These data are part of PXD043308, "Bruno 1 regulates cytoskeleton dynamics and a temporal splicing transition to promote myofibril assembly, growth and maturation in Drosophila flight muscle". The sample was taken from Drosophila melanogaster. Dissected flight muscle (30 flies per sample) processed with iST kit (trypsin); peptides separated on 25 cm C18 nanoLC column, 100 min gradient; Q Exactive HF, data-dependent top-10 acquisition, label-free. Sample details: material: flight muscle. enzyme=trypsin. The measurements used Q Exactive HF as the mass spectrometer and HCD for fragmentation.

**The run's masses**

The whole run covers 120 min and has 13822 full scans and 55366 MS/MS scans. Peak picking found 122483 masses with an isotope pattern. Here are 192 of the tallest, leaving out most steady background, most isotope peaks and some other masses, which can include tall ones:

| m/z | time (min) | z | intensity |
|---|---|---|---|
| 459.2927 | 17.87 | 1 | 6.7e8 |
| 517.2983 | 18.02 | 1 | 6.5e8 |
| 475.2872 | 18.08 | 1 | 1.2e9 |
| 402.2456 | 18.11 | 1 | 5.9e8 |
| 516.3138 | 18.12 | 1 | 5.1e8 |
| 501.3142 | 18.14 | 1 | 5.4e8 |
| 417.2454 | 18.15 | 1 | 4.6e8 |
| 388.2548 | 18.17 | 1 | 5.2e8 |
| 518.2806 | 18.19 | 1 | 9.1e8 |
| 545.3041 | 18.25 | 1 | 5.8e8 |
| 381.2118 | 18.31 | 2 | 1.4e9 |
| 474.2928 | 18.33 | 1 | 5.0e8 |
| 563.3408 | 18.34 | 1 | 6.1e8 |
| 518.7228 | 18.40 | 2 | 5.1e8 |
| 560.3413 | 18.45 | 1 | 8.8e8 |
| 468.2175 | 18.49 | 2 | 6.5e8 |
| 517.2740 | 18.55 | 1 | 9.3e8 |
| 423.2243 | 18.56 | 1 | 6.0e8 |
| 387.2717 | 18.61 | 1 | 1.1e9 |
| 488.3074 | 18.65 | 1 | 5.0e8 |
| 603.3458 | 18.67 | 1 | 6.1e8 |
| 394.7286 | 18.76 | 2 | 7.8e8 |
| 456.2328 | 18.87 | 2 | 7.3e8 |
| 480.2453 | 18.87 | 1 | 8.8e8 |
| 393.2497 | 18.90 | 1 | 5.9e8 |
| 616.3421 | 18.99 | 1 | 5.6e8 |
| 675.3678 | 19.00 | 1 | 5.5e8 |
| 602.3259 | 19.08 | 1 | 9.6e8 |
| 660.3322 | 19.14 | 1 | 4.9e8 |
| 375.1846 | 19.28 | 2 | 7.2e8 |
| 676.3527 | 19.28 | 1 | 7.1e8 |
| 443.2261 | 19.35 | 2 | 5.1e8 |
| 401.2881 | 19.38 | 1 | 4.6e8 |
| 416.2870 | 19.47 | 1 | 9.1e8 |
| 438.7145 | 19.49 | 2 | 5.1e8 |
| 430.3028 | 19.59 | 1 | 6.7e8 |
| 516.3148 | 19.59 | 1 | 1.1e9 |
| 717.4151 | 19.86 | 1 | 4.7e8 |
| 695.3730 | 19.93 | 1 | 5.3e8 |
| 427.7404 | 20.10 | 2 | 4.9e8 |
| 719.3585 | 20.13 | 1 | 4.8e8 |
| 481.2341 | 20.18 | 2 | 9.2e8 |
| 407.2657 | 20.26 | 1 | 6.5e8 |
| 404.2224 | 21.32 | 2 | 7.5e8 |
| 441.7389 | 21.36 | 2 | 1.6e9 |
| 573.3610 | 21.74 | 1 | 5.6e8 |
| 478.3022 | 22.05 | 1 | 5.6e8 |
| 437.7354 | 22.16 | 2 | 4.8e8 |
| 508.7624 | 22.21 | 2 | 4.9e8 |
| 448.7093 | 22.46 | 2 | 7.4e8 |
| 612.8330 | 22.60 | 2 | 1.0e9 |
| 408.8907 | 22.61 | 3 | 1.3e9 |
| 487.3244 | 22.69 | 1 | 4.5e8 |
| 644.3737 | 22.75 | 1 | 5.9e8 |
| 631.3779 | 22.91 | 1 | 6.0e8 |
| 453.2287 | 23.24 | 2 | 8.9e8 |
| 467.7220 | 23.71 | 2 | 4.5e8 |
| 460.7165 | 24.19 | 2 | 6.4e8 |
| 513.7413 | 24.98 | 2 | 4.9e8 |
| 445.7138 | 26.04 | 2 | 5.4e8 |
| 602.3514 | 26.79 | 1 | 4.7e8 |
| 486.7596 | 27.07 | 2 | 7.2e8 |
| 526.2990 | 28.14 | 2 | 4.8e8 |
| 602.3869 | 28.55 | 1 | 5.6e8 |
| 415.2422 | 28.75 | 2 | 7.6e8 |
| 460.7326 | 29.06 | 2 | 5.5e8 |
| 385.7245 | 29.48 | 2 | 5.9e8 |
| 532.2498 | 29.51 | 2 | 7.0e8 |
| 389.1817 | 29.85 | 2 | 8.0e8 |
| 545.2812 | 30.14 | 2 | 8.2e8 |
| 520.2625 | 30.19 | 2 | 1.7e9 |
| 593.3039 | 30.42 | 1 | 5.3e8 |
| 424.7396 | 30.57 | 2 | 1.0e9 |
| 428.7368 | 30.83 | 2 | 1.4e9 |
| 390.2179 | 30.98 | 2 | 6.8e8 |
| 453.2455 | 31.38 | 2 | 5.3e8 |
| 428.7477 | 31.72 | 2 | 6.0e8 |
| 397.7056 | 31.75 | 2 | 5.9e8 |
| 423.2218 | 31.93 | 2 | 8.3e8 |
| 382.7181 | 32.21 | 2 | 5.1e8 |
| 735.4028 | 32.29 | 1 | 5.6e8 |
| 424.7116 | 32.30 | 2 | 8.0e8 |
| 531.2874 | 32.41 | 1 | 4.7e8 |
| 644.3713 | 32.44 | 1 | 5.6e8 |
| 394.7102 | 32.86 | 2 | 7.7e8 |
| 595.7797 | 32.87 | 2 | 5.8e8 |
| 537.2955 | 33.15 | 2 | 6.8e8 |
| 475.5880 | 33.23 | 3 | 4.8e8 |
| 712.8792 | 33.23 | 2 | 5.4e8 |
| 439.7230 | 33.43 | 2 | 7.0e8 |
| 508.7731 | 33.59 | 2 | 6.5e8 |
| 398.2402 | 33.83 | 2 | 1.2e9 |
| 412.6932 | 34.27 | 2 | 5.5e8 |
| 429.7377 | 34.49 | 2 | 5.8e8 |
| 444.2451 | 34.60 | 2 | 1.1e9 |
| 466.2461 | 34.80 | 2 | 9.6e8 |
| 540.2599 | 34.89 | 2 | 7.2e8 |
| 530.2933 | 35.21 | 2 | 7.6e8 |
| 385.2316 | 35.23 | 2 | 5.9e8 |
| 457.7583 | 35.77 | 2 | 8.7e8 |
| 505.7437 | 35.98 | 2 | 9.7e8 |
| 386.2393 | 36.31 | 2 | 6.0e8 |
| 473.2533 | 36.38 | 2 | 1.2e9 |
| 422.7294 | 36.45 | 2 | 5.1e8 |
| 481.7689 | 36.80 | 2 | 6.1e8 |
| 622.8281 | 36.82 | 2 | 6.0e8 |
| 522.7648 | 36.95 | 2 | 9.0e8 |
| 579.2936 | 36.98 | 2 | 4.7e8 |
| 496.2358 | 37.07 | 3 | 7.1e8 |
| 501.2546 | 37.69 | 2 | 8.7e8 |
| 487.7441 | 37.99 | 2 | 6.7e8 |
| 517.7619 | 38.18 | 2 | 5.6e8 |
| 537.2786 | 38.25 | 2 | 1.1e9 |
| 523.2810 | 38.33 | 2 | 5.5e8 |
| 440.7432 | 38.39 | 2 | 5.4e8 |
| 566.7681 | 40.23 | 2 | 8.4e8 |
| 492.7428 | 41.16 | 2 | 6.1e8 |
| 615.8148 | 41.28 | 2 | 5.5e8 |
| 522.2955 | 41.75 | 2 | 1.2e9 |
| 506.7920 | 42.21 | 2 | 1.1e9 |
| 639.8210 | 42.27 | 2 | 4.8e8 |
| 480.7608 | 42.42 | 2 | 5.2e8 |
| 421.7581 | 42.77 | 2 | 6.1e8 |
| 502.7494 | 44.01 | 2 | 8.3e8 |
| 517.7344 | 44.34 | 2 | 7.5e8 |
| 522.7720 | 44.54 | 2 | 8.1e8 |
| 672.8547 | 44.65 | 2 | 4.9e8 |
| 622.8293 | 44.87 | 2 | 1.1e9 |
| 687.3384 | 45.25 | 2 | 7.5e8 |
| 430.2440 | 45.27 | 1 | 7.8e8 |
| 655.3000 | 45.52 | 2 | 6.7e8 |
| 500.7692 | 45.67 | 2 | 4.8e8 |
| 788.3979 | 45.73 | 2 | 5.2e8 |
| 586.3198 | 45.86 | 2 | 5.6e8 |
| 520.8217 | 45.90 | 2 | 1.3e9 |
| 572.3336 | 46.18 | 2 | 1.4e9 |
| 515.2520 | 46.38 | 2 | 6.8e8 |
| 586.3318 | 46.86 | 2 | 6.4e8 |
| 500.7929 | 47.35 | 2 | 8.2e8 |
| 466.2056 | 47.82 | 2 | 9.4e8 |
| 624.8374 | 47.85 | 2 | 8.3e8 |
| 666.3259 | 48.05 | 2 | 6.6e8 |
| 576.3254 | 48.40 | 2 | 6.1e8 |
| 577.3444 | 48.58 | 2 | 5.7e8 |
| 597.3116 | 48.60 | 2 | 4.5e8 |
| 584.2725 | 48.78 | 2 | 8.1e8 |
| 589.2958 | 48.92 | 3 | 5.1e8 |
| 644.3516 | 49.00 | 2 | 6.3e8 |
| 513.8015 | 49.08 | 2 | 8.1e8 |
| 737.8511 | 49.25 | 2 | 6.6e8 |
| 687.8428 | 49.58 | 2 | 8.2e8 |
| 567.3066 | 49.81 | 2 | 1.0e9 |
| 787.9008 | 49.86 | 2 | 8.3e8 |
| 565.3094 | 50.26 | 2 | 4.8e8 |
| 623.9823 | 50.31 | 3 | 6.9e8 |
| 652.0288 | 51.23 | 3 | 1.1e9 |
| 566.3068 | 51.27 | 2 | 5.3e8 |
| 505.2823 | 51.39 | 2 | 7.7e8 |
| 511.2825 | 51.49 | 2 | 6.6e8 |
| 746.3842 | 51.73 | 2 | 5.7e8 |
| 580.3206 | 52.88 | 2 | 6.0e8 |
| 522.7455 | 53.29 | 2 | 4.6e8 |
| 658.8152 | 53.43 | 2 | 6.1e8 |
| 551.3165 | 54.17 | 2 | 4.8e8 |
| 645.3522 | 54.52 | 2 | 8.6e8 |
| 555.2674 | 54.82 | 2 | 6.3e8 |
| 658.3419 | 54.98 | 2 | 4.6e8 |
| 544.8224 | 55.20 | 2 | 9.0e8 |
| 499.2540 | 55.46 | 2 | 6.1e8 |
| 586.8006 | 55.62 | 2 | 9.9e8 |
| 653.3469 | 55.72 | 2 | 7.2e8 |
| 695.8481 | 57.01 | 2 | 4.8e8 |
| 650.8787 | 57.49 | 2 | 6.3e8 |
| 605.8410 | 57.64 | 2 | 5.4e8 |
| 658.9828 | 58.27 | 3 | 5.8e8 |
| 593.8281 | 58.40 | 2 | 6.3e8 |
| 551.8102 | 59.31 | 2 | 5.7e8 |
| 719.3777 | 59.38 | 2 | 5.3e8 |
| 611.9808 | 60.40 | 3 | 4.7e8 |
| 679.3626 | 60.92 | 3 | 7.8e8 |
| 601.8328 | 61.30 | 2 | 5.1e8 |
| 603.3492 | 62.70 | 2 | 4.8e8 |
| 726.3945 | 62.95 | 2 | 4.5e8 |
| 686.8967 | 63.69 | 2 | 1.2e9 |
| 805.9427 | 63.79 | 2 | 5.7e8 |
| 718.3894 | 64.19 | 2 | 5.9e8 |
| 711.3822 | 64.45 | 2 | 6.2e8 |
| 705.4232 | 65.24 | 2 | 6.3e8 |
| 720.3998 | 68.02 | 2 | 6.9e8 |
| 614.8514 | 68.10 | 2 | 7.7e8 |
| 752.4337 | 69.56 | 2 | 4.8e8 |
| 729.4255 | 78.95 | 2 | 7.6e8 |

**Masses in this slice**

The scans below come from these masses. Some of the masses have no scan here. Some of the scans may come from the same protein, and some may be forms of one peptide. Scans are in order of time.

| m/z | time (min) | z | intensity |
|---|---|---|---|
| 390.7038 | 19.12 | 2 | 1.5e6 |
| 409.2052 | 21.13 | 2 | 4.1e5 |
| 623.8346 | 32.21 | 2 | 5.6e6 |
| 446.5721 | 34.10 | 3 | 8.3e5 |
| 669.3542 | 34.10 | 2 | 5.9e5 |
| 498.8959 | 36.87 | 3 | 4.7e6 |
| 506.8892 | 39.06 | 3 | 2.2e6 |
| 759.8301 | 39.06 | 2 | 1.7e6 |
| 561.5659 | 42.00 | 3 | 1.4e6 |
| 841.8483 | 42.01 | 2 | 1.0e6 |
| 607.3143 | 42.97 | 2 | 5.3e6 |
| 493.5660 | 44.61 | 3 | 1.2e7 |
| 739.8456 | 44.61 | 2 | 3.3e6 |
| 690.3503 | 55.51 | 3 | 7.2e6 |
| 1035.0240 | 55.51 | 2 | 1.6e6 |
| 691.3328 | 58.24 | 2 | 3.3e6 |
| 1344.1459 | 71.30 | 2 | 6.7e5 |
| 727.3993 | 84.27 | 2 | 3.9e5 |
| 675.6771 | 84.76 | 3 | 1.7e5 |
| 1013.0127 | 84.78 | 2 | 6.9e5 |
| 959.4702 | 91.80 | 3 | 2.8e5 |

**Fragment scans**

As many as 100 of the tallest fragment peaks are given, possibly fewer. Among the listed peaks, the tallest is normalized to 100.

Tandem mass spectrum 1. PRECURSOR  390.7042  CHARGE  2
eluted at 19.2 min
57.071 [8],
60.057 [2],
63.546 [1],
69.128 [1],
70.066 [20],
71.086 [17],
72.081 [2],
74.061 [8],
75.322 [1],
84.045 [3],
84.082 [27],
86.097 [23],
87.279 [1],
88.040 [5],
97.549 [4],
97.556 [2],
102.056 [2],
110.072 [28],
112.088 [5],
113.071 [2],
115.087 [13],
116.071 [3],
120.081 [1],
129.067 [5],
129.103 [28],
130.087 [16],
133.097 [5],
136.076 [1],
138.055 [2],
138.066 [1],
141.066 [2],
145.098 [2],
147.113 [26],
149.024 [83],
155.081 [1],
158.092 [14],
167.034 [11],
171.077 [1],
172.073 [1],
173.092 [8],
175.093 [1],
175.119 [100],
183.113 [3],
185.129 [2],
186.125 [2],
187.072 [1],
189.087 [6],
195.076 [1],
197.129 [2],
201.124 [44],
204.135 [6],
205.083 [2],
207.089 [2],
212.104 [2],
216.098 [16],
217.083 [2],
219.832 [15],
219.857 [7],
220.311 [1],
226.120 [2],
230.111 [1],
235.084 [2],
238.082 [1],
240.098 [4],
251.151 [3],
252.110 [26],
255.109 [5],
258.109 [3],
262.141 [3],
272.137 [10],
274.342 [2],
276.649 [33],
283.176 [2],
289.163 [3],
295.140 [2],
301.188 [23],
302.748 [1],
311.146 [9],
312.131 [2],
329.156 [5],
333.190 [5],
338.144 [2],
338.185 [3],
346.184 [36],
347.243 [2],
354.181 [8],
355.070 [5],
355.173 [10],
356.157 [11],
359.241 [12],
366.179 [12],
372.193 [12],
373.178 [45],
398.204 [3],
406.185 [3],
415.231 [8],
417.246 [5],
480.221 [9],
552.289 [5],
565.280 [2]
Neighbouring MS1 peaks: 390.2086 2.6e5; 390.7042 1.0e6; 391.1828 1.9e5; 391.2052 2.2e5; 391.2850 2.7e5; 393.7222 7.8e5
Sequence: DLHNPGK
Chance of being right: 0.99
Source protein: Polymerase (DNA-directed), delta interacting protein 2, isoform B (POLDIP2, Q8IPQ6)
Interpreted peaks: 147.113 is y1; 204.135 is y2; 301.188 is y3; 415.231 is y4; 552.289 is y5; 276.649 is y5 2+; 333.190 is y6 2+; 366.179 is b3; 480.221 is b4; 129.103 is y1-H2O; 130.087 is y1-NH3; 186.125 is y2-H2O; 283.176 is y3-H2O; 398.204 is y4-NH3; 88.040 is a1; 201.124 is a2; 338.185 is a3; 406.185 is internal HNPG; 70.066 is P immonium; 84.082 is K-NH3 immonium; 86.097 is L/I immonium; 110.072 is H immonium

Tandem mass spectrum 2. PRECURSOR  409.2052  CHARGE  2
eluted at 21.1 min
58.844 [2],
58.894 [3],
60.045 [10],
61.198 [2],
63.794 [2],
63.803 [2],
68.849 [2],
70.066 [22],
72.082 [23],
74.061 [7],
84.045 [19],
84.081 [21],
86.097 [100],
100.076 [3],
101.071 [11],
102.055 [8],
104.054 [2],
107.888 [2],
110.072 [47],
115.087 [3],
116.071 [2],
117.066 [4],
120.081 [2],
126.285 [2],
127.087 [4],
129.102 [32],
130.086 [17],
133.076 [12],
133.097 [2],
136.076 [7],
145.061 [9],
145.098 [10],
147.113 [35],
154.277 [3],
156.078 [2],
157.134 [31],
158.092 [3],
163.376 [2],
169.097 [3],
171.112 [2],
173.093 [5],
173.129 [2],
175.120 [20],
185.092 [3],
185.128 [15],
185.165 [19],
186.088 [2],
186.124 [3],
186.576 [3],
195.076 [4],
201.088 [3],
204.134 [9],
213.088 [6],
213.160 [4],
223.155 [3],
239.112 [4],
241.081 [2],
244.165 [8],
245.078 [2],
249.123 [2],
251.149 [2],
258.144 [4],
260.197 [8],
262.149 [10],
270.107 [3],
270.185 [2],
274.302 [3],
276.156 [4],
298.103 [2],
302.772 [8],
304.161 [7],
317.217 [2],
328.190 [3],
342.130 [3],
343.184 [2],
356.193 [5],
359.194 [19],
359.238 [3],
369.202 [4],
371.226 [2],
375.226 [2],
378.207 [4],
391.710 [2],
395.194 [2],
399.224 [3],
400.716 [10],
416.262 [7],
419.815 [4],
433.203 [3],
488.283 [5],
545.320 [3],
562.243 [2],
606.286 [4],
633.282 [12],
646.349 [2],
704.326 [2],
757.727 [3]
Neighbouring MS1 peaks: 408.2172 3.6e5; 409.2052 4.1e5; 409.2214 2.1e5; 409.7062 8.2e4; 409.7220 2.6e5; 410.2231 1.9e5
Sequence: LAAEEER
Chance of being right: 0.99
Source protein: Zinc finger CCCH domain-containing protein 15 homolog (CG8635, Q7JWR9)
Interpreted peaks: 175.120 is y1; 304.161 is y2; 433.203 is y3; 562.243 is y4; 633.282 is y5; 704.326 is y6; 185.128 is b2; 158.092 is y1-NH3; 157.134 is a2; 84.045 is E-H2O immonium; 86.097 is L/I immonium; 102.055 is E immonium

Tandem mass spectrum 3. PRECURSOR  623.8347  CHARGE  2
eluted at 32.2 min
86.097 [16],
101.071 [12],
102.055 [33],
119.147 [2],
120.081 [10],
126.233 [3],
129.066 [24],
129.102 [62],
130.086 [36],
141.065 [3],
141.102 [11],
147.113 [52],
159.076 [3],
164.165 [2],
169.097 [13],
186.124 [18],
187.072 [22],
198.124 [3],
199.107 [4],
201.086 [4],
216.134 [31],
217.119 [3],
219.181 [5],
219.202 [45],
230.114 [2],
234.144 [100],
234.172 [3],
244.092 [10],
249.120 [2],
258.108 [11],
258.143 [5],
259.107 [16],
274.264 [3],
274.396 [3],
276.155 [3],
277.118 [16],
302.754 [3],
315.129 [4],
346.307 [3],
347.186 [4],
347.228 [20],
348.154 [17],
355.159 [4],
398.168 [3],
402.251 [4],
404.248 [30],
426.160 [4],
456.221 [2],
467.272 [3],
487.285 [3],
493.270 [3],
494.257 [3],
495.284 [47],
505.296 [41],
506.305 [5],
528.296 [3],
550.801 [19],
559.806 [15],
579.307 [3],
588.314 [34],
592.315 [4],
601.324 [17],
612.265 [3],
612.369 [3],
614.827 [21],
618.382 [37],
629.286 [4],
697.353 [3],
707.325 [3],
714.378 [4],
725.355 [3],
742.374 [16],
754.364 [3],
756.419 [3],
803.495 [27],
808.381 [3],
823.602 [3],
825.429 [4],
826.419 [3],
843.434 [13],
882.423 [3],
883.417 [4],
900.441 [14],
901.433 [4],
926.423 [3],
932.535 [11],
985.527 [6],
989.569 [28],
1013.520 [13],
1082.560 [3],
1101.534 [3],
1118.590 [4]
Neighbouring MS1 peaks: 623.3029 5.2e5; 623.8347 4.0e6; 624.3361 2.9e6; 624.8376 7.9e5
Sequence: AGEGEK(+57.02)LTGLSK
Chance of being right: 0.75
Source protein: Neb-cGP, isoform A (Neb-cGP, Q9W2U8), if the peptide is right
Interpreted peaks: 147.113 is y1; 234.144 is y2; 347.228 is y3; 404.248 is y4; 505.296 is y5; 618.382 is y6; 803.495 is y7; 402.251 is y7 2+; 932.535 is y8; 989.569 is y9; 495.284 is y9 2+; 1118.590 is y10; 559.806 is y10 2+; 588.314 is y11 2+; 129.066 is b2; 258.108 is b3; 315.129 is b4; 629.286 is b6; 742.374 is b7; 900.441 is b9; 1013.520 is b10; 129.102 is y1-H2O; 130.086 is y1-NH3; 216.134 is y2-H2O; 217.119 is y2-NH3; 487.285 is y5-H2O; 550.801 is y10-H2O 2+; 579.307 is y11-H2O 2+; 426.160 is b5-H2O; 612.265 is b6-NH3; 725.355 is b7-NH3; 882.423 is b9-H2O; 883.417 is b9-NH3; 1082.560 is b11-H2O; 101.071 is a2; 230.114 is a3; 714.378 is a7; 985.527 is a10; 614.827 is precursor-H2O 2+; 141.065 is internal TG-H2O; 159.076 is internal TG; 187.072 is internal GE; 244.092 is internal GEG; 258.143 is internal GLS; 86.097 is L/I immonium; 102.055 is E immonium

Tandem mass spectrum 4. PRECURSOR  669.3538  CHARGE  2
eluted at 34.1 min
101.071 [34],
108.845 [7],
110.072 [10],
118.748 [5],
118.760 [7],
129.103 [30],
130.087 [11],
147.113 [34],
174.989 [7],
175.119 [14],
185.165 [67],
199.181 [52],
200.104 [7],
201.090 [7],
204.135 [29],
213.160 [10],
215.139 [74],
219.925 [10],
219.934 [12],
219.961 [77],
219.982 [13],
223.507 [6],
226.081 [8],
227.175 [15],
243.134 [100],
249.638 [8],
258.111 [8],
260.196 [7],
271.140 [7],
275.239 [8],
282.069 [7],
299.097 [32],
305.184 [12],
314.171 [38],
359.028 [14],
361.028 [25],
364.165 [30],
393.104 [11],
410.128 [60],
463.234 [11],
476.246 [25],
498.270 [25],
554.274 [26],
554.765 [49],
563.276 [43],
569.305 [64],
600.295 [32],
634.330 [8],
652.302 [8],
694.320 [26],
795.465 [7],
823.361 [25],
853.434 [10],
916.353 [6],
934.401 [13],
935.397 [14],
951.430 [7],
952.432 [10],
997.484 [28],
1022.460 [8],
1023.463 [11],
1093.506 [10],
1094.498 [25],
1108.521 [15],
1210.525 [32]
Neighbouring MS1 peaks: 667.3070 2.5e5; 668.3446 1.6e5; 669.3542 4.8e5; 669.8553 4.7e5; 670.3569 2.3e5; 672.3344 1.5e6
Sequence: LVQGSGPVHVC(+57.02)GK
Chance of being right: 0.99
Source protein: GEO09167p1 (Nph, Q9VAC4)
Interpreted peaks: 147.113 is y1; 204.135 is y2; 364.165 is y3; 463.234 is y4; 600.295 is y5; 853.434 is y8; 997.484 is y10; 563.276 is y11 2+; 213.160 is b2; 129.103 is y1-H2O; 130.087 is y1-NH3; 1108.521 is y11-NH3; 554.274 is y11-H2O 2+; 554.765 is y11-NH3 2+; 185.165 is a2; 101.071 is Q immonium; 110.072 is H immonium

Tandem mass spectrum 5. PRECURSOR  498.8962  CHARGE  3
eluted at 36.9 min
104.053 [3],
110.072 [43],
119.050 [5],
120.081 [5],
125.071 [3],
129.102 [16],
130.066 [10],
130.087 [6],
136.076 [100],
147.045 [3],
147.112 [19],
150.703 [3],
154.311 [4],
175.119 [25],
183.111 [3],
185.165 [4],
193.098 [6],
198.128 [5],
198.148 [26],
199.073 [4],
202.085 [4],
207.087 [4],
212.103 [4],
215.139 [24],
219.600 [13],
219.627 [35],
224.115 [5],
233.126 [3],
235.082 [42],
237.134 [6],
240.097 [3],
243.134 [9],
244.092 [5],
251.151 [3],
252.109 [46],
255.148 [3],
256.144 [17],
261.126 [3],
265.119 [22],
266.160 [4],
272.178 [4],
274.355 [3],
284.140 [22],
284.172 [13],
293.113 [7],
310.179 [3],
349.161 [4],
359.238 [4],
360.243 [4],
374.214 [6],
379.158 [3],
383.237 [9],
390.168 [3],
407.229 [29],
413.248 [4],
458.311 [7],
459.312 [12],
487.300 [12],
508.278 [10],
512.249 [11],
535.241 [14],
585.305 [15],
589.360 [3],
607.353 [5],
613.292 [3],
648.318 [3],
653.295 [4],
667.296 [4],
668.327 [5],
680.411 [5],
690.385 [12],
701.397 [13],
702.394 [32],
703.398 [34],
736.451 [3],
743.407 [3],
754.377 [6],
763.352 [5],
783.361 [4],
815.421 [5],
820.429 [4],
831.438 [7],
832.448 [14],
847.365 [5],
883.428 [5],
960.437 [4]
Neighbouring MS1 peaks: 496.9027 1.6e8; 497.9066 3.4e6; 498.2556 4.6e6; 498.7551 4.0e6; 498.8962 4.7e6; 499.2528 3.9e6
Sequence: NHPWLDM(+15.99)SDVHK
Chance of being right: 0.99
Source protein: Polymerase (DNA-directed), delta interacting protein 2, isoform B (POLDIP2, Q8IPQ6)
Interpreted peaks: 147.112 is y1; 284.172 is y2; 383.237 is y3; 585.305 is y5; 847.365 is y7; 960.437 is y8; 252.109 is b2; 349.161 is b3; 535.241 is b4; 648.318 is b5; 763.352 is b6; 129.102 is y1-H2O; 130.087 is y1-NH3; 266.160 is y2-H2O; 783.361 is y7-CH4SO; 613.292 is y10-H2O 2+; 235.082 is b2-NH3; 224.115 is a2; 512.249 is internal PWLD; 104.053 is M immonium; 110.072 is H immonium

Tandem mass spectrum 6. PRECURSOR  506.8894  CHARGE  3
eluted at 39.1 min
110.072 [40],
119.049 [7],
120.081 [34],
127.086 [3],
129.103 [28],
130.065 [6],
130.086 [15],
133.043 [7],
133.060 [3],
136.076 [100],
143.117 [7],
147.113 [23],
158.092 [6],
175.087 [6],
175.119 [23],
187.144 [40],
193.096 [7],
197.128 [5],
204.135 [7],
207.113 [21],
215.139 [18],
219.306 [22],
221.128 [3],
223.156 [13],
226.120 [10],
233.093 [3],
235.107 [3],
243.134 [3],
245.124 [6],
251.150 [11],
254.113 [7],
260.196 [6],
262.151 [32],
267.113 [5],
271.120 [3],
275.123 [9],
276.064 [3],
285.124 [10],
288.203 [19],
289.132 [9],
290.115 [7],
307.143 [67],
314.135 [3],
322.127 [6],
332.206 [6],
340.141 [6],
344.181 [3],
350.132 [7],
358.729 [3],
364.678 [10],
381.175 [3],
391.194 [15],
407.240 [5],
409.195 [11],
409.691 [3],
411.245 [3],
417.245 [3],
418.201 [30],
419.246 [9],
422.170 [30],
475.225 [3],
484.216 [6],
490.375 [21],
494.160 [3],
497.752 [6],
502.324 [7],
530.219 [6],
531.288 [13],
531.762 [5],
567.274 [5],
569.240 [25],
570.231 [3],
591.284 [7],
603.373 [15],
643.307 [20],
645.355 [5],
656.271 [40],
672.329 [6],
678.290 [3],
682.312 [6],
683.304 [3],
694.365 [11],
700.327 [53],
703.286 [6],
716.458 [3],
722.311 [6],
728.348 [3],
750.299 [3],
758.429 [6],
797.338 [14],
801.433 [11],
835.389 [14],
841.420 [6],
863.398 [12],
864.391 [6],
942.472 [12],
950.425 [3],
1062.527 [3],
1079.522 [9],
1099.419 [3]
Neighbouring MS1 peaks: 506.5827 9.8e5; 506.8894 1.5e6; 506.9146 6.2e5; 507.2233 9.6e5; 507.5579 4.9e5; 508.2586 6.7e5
Sequence: LEREDGYSFDC(+57.02)K
Chance of being right: 0.99
Source protein: Polymerase (DNA-directed), delta interacting protein 2, isoform B (POLDIP2, Q8IPQ6)
Interpreted peaks: 147.113 is y1; 307.143 is y2; 422.170 is y3; 569.240 is y4; 285.124 is y4 2+; 656.271 is y5; 703.286 is y11 2+; 243.134 is b2; 643.307 is b5; 700.327 is b6; 863.398 is b7; 950.425 is b8; 129.103 is y1-H2O; 130.086 is y1-NH3; 289.132 is y2-H2O; 290.115 is y2-NH3; 682.312 is b6-H2O; 683.304 is b6-NH3; 215.139 is a2; 672.329 is a6; 835.389 is a7; 350.132 is internal SFD; 530.219 is internal ERED; 120.081 is F immonium; 133.043 is C(cam) immonium; 136.076 is Y immonium

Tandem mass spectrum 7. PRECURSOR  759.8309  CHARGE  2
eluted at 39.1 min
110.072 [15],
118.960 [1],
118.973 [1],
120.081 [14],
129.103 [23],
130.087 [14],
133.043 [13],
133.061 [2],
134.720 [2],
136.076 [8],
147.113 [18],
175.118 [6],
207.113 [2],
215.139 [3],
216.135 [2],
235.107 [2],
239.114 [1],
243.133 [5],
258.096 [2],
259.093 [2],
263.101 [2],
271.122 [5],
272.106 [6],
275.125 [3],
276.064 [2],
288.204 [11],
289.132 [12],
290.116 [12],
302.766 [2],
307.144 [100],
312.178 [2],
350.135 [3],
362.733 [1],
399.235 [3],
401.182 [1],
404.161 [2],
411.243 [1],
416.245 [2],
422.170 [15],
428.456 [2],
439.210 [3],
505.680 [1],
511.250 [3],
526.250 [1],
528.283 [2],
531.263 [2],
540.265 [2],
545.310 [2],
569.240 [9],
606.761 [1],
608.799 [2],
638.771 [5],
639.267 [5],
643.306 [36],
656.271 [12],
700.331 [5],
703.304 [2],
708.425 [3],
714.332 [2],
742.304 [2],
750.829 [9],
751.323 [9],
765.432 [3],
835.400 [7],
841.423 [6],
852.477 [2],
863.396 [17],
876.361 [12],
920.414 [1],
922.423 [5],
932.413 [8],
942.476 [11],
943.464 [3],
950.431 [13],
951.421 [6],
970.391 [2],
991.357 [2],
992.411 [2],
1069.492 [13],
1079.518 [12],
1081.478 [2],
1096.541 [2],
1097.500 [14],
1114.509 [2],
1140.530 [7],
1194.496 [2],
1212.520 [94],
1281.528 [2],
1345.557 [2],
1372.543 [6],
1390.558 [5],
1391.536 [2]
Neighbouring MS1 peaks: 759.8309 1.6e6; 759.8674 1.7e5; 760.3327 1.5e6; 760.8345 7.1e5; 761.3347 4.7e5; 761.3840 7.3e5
The same neutral mass as scan 6, at another charge and at about the same time. The peaks in common include scan 6's b6, b7, b8, y1, y2, y3, y4 and y5.
Sequence: LEREDGYSFDC(+57.02)K
Chance of being right: 0.99
Source protein: Polymerase (DNA-directed), delta interacting protein 2, isoform B (POLDIP2, Q8IPQ6)
Interpreted peaks: 147.113 is y1; 307.144 is y2; 422.170 is y3; 569.240 is y4; 656.271 is y5; 876.361 is y7; 638.771 is y10 2+; 243.133 is b2; 399.235 is b3; 528.283 is b4; 643.306 is b5; 700.331 is b6; 863.396 is b7; 950.431 is b8; 1097.500 is b9; 1212.520 is b10; 606.761 is b10 2+; 1372.543 is b11; 129.103 is y1-H2O; 130.087 is y1-NH3; 289.132 is y2-H2O; 290.116 is y2-NH3; 404.161 is y3-H2O; 511.250 is b4-NH3; 932.413 is b8-H2O; 1194.496 is b10-H2O; 215.139 is a2; 835.400 is a7; 922.423 is a8; 1069.492 is a9; 750.829 is precursor-H2O 2+; 751.323 is precursor-NH3 2+; 207.113 is internal SF-CO; 235.107 is internal SF; 263.101 is internal FD; 276.064 is internal DC(+57.02); 350.135 is internal SFD; 401.182 is internal RED; 120.081 is F immonium; 133.043 is C(cam) immonium; 136.076 is Y immonium; 639.267 is y10 2+ M+1

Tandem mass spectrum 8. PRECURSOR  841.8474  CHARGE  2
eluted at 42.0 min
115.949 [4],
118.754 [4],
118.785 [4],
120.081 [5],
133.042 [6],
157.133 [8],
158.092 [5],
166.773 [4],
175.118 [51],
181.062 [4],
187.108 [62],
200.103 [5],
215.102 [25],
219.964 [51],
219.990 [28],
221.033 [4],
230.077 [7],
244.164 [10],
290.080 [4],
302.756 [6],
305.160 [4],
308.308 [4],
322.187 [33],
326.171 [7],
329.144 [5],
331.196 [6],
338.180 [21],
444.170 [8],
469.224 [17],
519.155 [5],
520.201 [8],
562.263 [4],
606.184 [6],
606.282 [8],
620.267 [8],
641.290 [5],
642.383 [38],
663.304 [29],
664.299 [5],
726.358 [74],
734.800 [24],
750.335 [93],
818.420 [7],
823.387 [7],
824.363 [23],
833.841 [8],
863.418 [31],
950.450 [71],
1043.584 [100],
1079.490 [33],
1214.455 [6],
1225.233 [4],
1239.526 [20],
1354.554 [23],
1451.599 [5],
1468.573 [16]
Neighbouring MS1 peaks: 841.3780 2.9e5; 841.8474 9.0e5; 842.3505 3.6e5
Sequence: DVNDC(+57.02)ESISGHMYR
Chance of being right: 0.99
Source protein: 5'-deoxynucleotidase HDDC2 (BcDNA:LD22339, Q9VMB3)
Interpreted peaks: 175.118 is y1; 338.180 is y2; 469.224 is y3; 606.282 is y4; 663.304 is y5; 750.335 is y6; 863.418 is y7; 950.450 is y8; 1079.490 is y9; 1239.526 is y10; 620.267 is y10 2+; 1354.554 is y11; 1468.573 is y12; 734.800 is y12 2+; 215.102 is b2; 329.144 is b3; 444.170 is b4; 1214.455 is b11; 158.092 is y1-NH3; 187.108 is a2; 230.077 is internal ND; 290.080 is internal C(+57.02)E; 133.042 is C(cam) immonium

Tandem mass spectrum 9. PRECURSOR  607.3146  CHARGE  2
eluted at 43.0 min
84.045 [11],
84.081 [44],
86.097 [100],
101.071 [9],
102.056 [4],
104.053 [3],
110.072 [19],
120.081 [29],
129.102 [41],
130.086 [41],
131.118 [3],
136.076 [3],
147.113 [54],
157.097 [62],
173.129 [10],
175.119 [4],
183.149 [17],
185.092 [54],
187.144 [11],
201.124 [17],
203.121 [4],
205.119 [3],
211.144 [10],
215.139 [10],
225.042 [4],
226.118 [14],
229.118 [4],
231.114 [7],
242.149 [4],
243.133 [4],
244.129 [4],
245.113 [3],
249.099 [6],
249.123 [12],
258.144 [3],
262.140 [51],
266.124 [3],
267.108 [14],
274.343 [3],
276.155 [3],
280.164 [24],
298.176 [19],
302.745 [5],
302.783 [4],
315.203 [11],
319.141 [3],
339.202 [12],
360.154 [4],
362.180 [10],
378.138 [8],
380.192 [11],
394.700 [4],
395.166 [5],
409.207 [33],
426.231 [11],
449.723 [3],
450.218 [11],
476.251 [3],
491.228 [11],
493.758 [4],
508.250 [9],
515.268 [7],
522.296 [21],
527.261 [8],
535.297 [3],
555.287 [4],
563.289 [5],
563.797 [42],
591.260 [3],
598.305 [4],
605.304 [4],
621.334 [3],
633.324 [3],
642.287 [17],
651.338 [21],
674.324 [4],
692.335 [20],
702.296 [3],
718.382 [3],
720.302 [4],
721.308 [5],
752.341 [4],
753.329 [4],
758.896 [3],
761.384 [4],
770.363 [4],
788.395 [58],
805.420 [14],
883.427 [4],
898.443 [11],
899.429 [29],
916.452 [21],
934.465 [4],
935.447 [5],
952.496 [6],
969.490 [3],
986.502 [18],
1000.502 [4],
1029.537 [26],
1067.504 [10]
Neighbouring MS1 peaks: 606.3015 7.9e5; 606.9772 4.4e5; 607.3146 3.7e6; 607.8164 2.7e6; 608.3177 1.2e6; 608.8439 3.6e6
Sequence: SPLQHELFDK
Chance of being right: 0.99
Source protein: Polymerase (DNA-directed), delta interacting protein 2, isoform B (POLDIP2, Q8IPQ6)
Interpreted peaks: 147.113 is y1; 262.140 is y2; 409.207 is y3; 522.296 is y4; 651.338 is y5; 788.395 is y6; 394.700 is y6 2+; 916.452 is y7; 1029.537 is y8; 515.268 is y8 2+; 563.797 is y9 2+; 185.092 is b2; 298.176 is b3; 426.231 is b4; 563.289 is b5; 692.335 is b6; 805.420 is b7; 952.496 is b8; 1067.504 is b9; 129.102 is y1-H2O; 130.086 is y1-NH3; 244.129 is y2-H2O; 245.113 is y2-NH3; 633.324 is y5-H2O; 898.443 is y7-H2O; 899.429 is y7-NH3; 449.723 is y7-H2O 2+; 450.218 is y7-NH3 2+; 555.287 is y9-NH3 2+; 280.164 is b3-H2O; 674.324 is b6-H2O; 157.097 is a2; 535.297 is a5; 598.305 is precursor-H2O 2+; 183.149 is internal PL-CO; 211.144 is internal PL; 215.139 is internal EL-CO; 242.149 is internal LQ; 243.133 is internal EL; 249.099 is internal HE-H2O; 266.124 is internal QH; 267.108 is internal HE; 339.202 is internal PLQ; 362.180 is internal HEL-H2O; 380.192 is internal HEL; 395.166 is internal QHE; 508.250 is internal LQHE; 527.261 is internal HELF; 605.304 is internal PLQHE; 84.045 is E-H2O immonium; 84.081 is K-NH3 immonium; 86.097 is L/I immonium; 101.071 is Q immonium; 102.056 is E immonium; 110.072 is H immonium; 120.081 is F immonium

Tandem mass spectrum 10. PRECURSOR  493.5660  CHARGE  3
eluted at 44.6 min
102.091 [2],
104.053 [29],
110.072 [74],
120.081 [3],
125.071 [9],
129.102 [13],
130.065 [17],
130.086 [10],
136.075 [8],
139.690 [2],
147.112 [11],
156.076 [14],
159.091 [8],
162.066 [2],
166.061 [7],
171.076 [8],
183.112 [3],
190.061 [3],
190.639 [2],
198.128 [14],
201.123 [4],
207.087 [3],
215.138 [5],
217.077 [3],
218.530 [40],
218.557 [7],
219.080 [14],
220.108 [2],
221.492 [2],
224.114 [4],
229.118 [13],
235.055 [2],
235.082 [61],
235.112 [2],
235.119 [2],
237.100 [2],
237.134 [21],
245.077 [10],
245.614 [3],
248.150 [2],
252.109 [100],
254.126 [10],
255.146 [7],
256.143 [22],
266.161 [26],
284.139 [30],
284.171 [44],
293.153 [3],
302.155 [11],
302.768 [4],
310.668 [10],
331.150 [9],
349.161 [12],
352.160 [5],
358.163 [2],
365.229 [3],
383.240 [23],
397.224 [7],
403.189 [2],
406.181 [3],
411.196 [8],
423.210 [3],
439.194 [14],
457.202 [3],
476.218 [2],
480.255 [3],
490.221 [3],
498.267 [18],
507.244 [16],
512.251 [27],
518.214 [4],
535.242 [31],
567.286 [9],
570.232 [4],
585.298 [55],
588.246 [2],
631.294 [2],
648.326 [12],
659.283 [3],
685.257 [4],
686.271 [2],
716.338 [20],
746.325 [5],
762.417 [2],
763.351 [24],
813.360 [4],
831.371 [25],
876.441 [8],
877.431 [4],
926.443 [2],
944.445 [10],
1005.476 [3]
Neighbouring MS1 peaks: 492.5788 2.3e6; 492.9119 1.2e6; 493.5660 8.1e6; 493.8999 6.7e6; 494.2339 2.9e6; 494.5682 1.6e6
Compared with scan 5, the neutral mass is about 15.99 Da lighter. The peaks in common include that scan's b3, b4, b5, b6, y1, y2, y3 and y5. Moved by the same mass: scan 5's y7 to 831.371, y8 to 944.445.
Sequence: NHPWLDMSDVHK
Chance of being right: 0.99
Source protein: Polymerase (DNA-directed), delta interacting protein 2, isoform B (POLDIP2, Q8IPQ6)
Interpreted peaks: 147.112 is y1; 284.171 is y2; 383.240 is y3; 498.267 is y4; 585.298 is y5; 293.153 is y5 2+; 716.338 is y6; 831.371 is y7; 944.445 is y8; 252.109 is b2; 349.161 is b3; 535.242 is b4; 648.326 is b5; 763.351 is b6; 129.102 is y1-H2O; 130.086 is y1-NH3; 266.161 is y2-H2O; 365.229 is y3-H2O; 480.255 is y4-H2O; 567.286 is y5-H2O; 813.360 is y7-H2O; 926.443 is y8-H2O; 235.082 is b2-NH3; 331.150 is b3-H2O; 518.214 is b4-NH3; 631.294 is b5-NH3; 746.325 is b6-NH3; 224.114 is a2; 507.244 is a4; 201.123 is internal LD-CO; 219.080 is internal MS; 229.118 is internal LD; 235.119 is internal HP; 237.134 is internal VH; 256.143 is internal PW-CO; 284.139 is internal PW; 352.160 is internal DVH; 397.224 is internal PWL; 439.194 is internal SDVH; 512.251 is internal PWLD; 104.053 is M immonium; 110.072 is H immonium; 159.091 is W immonium

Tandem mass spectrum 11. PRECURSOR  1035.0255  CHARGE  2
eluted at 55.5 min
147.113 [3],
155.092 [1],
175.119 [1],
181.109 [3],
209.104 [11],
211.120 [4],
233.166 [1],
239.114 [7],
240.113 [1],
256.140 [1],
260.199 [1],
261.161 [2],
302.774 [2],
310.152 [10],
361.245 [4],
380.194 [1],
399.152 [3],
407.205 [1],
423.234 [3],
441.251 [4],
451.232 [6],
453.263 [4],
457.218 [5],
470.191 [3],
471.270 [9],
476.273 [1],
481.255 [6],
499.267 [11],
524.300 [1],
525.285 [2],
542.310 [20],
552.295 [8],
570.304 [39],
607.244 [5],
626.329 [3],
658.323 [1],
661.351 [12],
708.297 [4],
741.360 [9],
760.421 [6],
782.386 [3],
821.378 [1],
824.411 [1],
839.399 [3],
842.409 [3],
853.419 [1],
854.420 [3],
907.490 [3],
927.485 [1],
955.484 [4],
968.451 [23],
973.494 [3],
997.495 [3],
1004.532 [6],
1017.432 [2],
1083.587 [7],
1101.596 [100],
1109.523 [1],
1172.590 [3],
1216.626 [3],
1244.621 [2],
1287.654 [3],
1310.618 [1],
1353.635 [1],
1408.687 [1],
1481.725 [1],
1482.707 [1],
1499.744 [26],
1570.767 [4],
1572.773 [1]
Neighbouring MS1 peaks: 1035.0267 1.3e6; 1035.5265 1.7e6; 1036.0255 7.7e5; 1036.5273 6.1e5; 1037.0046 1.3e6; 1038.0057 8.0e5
Sequence: FLTHAPDADPPFVGQDTLK
Chance of being right: 0.99
Source protein: Polymerase (DNA-directed), delta interacting protein 2, isoform B (POLDIP2, Q8IPQ6)
Interpreted peaks: 147.113 is y1; 260.199 is y2; 361.245 is y3; 476.273 is y4; 661.351 is y6; 760.421 is y7; 907.490 is y8; 1004.532 is y9; 1101.596 is y10; 1216.626 is y11; 1287.654 is y12; 1499.744 is y14; 1570.767 is y15; 854.420 is y16 2+; 261.161 is b2; 499.267 is b4; 570.304 is b5; 782.386 is b7; 853.419 is b8; 968.451 is b9; 1408.687 is b13; 1083.587 is y10-H2O; 1481.725 is y14-H2O; 1482.707 is y14-NH3; 741.360 is y14-H2O 2+; 481.255 is b4-H2O; 552.295 is b5-H2O; 233.166 is a2; 471.270 is a4; 542.310 is a5; 181.109 is internal HA-CO; 209.104 is internal HA; 211.120 is internal TH-CO; 239.114 is internal TH; 310.152 is internal THA; 399.152 is internal PDAD; 407.205 is internal THAP; 423.234 is internal LTHA; 441.251 is internal PPFV; 626.329 is internal PPFVGQ

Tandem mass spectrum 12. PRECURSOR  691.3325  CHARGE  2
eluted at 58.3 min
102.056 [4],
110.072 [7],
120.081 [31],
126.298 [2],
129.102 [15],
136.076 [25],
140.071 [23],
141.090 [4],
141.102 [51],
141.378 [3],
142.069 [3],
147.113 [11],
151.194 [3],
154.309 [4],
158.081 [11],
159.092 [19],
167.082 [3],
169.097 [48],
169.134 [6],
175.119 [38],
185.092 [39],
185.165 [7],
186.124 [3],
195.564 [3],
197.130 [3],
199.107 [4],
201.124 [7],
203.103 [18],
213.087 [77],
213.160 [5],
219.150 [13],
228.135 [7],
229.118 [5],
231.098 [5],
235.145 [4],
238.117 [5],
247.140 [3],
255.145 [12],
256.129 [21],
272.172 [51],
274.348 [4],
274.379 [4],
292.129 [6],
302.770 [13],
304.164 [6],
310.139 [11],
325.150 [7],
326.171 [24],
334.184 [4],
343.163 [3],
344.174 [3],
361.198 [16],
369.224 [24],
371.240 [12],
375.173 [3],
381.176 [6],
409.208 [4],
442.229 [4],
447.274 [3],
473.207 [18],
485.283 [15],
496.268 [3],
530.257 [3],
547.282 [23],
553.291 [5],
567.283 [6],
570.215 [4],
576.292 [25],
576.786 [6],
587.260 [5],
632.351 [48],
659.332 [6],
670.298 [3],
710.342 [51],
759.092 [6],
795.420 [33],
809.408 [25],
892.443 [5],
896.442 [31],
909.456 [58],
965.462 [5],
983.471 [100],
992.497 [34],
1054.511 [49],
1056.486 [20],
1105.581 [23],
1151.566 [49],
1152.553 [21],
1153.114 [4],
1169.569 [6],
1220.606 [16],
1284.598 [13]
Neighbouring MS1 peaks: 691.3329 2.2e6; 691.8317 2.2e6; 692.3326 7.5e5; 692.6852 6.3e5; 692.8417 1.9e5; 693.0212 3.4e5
Sequence: ETPASSVYWWR
Chance of being right: 0.99
Source protein: Polymerase (DNA-directed), delta interacting protein 2, isoform B (POLDIP2, Q8IPQ6)
Interpreted peaks: 175.119 is y1; 361.198 is y2; 547.282 is y3; 710.342 is y4; 809.408 is y5; 896.442 is y6; 983.471 is y7; 1054.511 is y8; 1151.566 is y9; 576.292 is y9 2+; 231.098 is b2; 344.174 is y2-NH3; 530.257 is y3-NH3; 965.462 is y7-H2O; 567.283 is y9-H2O 2+; 213.087 is b2-H2O; 310.139 is b3-H2O; 381.176 is b4-H2O; 102.056 is a1; 203.103 is a2; 238.117 is internal PAS-H2O; 256.129 is internal PAS; 343.163 is internal PASS; 442.229 is internal PASSV; 136.076 is Y immonium; 159.092 is W immonium

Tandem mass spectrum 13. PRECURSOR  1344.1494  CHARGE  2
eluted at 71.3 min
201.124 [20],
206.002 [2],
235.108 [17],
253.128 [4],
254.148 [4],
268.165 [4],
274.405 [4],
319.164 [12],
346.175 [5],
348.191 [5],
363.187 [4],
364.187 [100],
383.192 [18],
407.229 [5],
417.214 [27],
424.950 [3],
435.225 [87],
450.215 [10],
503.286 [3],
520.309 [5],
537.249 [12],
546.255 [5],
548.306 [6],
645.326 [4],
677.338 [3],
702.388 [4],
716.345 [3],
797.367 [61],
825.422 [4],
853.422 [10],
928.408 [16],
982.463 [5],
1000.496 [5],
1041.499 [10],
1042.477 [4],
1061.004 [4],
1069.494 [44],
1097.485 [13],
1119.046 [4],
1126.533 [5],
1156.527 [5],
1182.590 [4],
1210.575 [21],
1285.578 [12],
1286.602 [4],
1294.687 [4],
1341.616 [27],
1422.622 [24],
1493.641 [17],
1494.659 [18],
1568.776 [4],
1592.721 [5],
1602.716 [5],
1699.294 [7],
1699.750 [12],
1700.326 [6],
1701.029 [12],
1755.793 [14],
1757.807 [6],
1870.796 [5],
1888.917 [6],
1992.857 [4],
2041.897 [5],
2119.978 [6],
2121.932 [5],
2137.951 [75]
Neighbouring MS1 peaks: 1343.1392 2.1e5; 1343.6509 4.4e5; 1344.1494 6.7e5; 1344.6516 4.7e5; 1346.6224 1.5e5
Sequence: SLYAIPGLDYVAHEDIMPYSSSEK at M+2
Chance of being right: 0.99
Source protein: Polymerase (DNA-directed), delta interacting protein 2, isoform B (POLDIP2, Q8IPQ6)
Interpreted peaks: 363.187 is y3; 450.215 is y4; 537.249 is y5; 797.367 is y7; 928.408 is y8; 1041.499 is y9; 1156.527 is y10; 1285.578 is y11; 1422.622 is y12; 1493.641 is y13; 1592.721 is y14; 1755.793 is y15; 1870.796 is y16; 2137.951 is y19; 1069.494 is y19 2+; 201.124 is b2; 364.187 is b3; 435.225 is b4; 548.306 is b5; 702.388 is b7; 1888.917 is b17; 2119.978 is y19-H2O; 346.175 is b3-H2O; 417.214 is b4-H2O; 407.229 is a4; 520.309 is a5; 235.108 is internal YA; 268.165 is internal IPG; 348.191 is internal LYA; 383.192 is internal PGLD; 546.255 is internal PGLDY; 645.326 is internal PGLDYV

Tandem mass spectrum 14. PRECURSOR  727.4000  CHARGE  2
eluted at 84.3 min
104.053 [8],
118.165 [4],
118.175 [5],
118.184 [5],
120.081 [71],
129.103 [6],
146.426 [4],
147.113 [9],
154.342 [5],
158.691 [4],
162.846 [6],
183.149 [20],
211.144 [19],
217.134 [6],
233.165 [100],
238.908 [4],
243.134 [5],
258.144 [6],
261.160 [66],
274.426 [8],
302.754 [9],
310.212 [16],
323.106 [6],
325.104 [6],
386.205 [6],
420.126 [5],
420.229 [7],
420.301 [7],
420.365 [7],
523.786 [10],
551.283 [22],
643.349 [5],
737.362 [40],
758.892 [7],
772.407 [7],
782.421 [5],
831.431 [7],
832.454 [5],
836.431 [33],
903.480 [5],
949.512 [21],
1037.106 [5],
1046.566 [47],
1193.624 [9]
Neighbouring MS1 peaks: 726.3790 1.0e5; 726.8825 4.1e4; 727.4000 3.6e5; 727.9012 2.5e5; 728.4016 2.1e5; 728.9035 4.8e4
Sequence: IFFPLVWFEQK
Chance of being right: 0.99
Source protein: RH25769p (santa-maria-RA, C9QPI3)
Interpreted peaks: 147.113 is y1; 551.283 is y4; 737.362 is y5; 836.431 is y6; 949.512 is y7; 1046.566 is y8; 523.786 is y8 2+; 1193.624 is y9; 261.160 is b2; 129.103 is y1-H2O; 258.144 is y2-NH3; 386.205 is y3-H2O; 233.165 is a2; 183.149 is internal PL-CO; 211.144 is internal PL; 310.212 is internal PLV; 772.407 is internal PLVWFE; 120.081 is F immonium

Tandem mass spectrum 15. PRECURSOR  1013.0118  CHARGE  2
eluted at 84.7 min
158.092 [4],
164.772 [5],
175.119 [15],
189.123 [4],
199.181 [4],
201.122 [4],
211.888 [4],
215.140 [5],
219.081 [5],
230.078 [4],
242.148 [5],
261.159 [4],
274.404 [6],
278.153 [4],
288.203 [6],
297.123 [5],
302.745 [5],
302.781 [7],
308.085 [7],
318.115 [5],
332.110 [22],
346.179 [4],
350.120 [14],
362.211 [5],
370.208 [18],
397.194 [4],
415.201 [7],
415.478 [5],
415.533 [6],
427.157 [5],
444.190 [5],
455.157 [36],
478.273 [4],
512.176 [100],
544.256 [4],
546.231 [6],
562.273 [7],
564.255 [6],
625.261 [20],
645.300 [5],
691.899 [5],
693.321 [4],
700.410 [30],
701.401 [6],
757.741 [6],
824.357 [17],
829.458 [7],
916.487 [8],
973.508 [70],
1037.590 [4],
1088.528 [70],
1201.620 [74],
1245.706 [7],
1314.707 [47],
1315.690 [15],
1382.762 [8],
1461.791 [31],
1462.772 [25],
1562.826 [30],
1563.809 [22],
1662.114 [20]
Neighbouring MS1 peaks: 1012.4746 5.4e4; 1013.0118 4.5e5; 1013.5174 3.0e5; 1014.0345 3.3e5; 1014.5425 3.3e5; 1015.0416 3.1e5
Sequence: MSMLTFLLDGSEGLNQIR
Chance of being right: 0.99
Source protein: 5'-deoxynucleotidase HDDC2 (BcDNA:LD22339, Q9VMB3)
Interpreted peaks: 175.119 is y1; 288.203 is y2; 700.410 is y6; 829.458 is y7; 916.487 is y8; 973.508 is y9; 1088.528 is y10; 1201.620 is y11; 1314.707 is y12; 1461.791 is y13; 1562.826 is y14; 219.081 is b2; 350.120 is b3; 564.255 is b5; 158.092 is y1-NH3; 332.110 is b3-H2O; 693.321 is b6-H2O; 215.140 is internal LT; 242.148 is internal QI; 261.159 is internal FL; 346.179 is internal MLT; 362.211 is internal LTF

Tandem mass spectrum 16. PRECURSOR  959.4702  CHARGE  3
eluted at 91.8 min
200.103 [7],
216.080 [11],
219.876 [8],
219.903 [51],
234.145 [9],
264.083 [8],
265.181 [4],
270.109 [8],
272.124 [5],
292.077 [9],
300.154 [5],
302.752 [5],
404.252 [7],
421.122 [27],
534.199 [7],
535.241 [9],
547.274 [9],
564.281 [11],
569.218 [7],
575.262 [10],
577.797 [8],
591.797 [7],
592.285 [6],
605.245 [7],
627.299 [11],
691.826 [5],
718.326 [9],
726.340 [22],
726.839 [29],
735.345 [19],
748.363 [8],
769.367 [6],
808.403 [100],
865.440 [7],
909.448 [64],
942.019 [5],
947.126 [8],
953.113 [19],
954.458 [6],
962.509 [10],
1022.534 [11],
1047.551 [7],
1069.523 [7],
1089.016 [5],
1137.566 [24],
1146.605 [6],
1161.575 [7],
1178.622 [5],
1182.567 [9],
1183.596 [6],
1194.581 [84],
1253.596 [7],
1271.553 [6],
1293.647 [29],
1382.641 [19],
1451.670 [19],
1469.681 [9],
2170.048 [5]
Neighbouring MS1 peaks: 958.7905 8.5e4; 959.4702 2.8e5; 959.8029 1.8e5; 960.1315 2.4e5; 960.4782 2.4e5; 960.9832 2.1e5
Sequence: C(+57.02)MELALVHDLAESLVGDITPFC(+57.02)GISK at M+1
Chance of being right: 0.99
Source protein: 5'-deoxynucleotidase HDDC2 (BcDNA:LD22339, Q9VMB3)
Interpreted peaks: 234.145 is y2; 404.252 is y4; 564.281 is y5; 808.403 is y7; 909.448 is y8; 1022.534 is y9; 1137.566 is y10; 1194.581 is y11; 1293.647 is y12; 292.077 is b2; 421.122 is b3; 534.199 is b4; 605.245 is b5; 718.326 is b6; 954.458 is b8; 535.241 is b9 2+; 1182.567 is b10; 591.797 is b10 2+; 1253.596 is b11; 627.299 is b11 2+; 1382.641 is b12; 691.826 is b12 2+; 1469.681 is b13; 735.345 is b13 2+; 1451.670 is b13-H2O; 726.340 is b13-H2O 2+; 264.083 is a2; 272.124 is internal VGD; 300.154 is internal DLA; 575.262 is internal PFC(+57.02)GI; 726.839 is b13-H2O 2+ M+1

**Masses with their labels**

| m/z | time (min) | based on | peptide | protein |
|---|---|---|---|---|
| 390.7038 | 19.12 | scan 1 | DLHNPGK | POLDIP2 |
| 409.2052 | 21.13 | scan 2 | LAAEEER | CG8635 |
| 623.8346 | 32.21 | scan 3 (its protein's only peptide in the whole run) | AGEGEK(+57.02)LTGLSK (uncertain) | Neb-cGP, if the peptide is right (rests on one peptide) |
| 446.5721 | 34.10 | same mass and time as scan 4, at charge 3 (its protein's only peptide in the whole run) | LVQGSGPVHVC(+57.02)GK | Nph (rests on one peptide) |
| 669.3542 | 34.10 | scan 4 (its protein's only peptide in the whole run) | LVQGSGPVHVC(+57.02)GK | Nph (rests on one peptide) |
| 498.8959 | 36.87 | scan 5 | NHPWLDM(+15.99)SDVHK | POLDIP2 |
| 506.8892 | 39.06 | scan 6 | LEREDGYSFDC(+57.02)K | POLDIP2 |
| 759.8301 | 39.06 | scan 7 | LEREDGYSFDC(+57.02)K | POLDIP2 |
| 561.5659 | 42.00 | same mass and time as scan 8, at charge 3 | DVNDC(+57.02)ESISGHMYR | 5'-deoxynucleotidase HDDC2 (Q9VMB3) |
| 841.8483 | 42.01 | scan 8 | DVNDC(+57.02)ESISGHMYR | 5'-deoxynucleotidase HDDC2 (Q9VMB3) |
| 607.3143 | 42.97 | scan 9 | SPLQHELFDK | POLDIP2 |
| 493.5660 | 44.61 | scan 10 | NHPWLDMSDVHK | POLDIP2 |
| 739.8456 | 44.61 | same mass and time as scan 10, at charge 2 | NHPWLDMSDVHK | POLDIP2 |
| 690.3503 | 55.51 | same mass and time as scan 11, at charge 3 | FLTHAPDADPPFVGQDTLK | POLDIP2 |
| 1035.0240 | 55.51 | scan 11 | FLTHAPDADPPFVGQDTLK | POLDIP2 |
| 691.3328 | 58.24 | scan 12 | ETPASSVYWWR | POLDIP2 |
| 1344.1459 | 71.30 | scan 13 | SLYAIPGLDYVAHEDIMPYSSSEK at M+2 | POLDIP2 |
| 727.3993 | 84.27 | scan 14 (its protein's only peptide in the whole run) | IFFPLVWFEQK | santa-maria-RA (rests on one peptide) |
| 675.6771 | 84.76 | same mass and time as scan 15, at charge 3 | MSMLTFLLDGSEGLNQIR | 5'-deoxynucleotidase HDDC2 (Q9VMB3) |
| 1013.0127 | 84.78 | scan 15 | MSMLTFLLDGSEGLNQIR | 5'-deoxynucleotidase HDDC2 (Q9VMB3) |
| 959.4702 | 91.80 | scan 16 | C(+57.02)MELALVHDLAESLVGDITPFC(+57.02)GISK at M+1 | 5'-deoxynucleotidase HDDC2 (Q9VMB3) |

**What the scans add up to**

- Scans 1, 5, 6, 7, 9, 10, 11, 12 and 13: 7 peptides of Polymerase (DNA-directed), delta interacting protein 2, isoform B (POLDIP2, Q8IPQ6). These scans cover residues 102-108, 218-270, 276-287, 306-316 and 388-399 of its 431 residues.
- Scans 8, 15 and 16: 3 peptides of 5'-deoxynucleotidase HDDC2 (BcDNA:LD22339, Q9VMB3). These scans cover residues 202-259 of its 388 residues.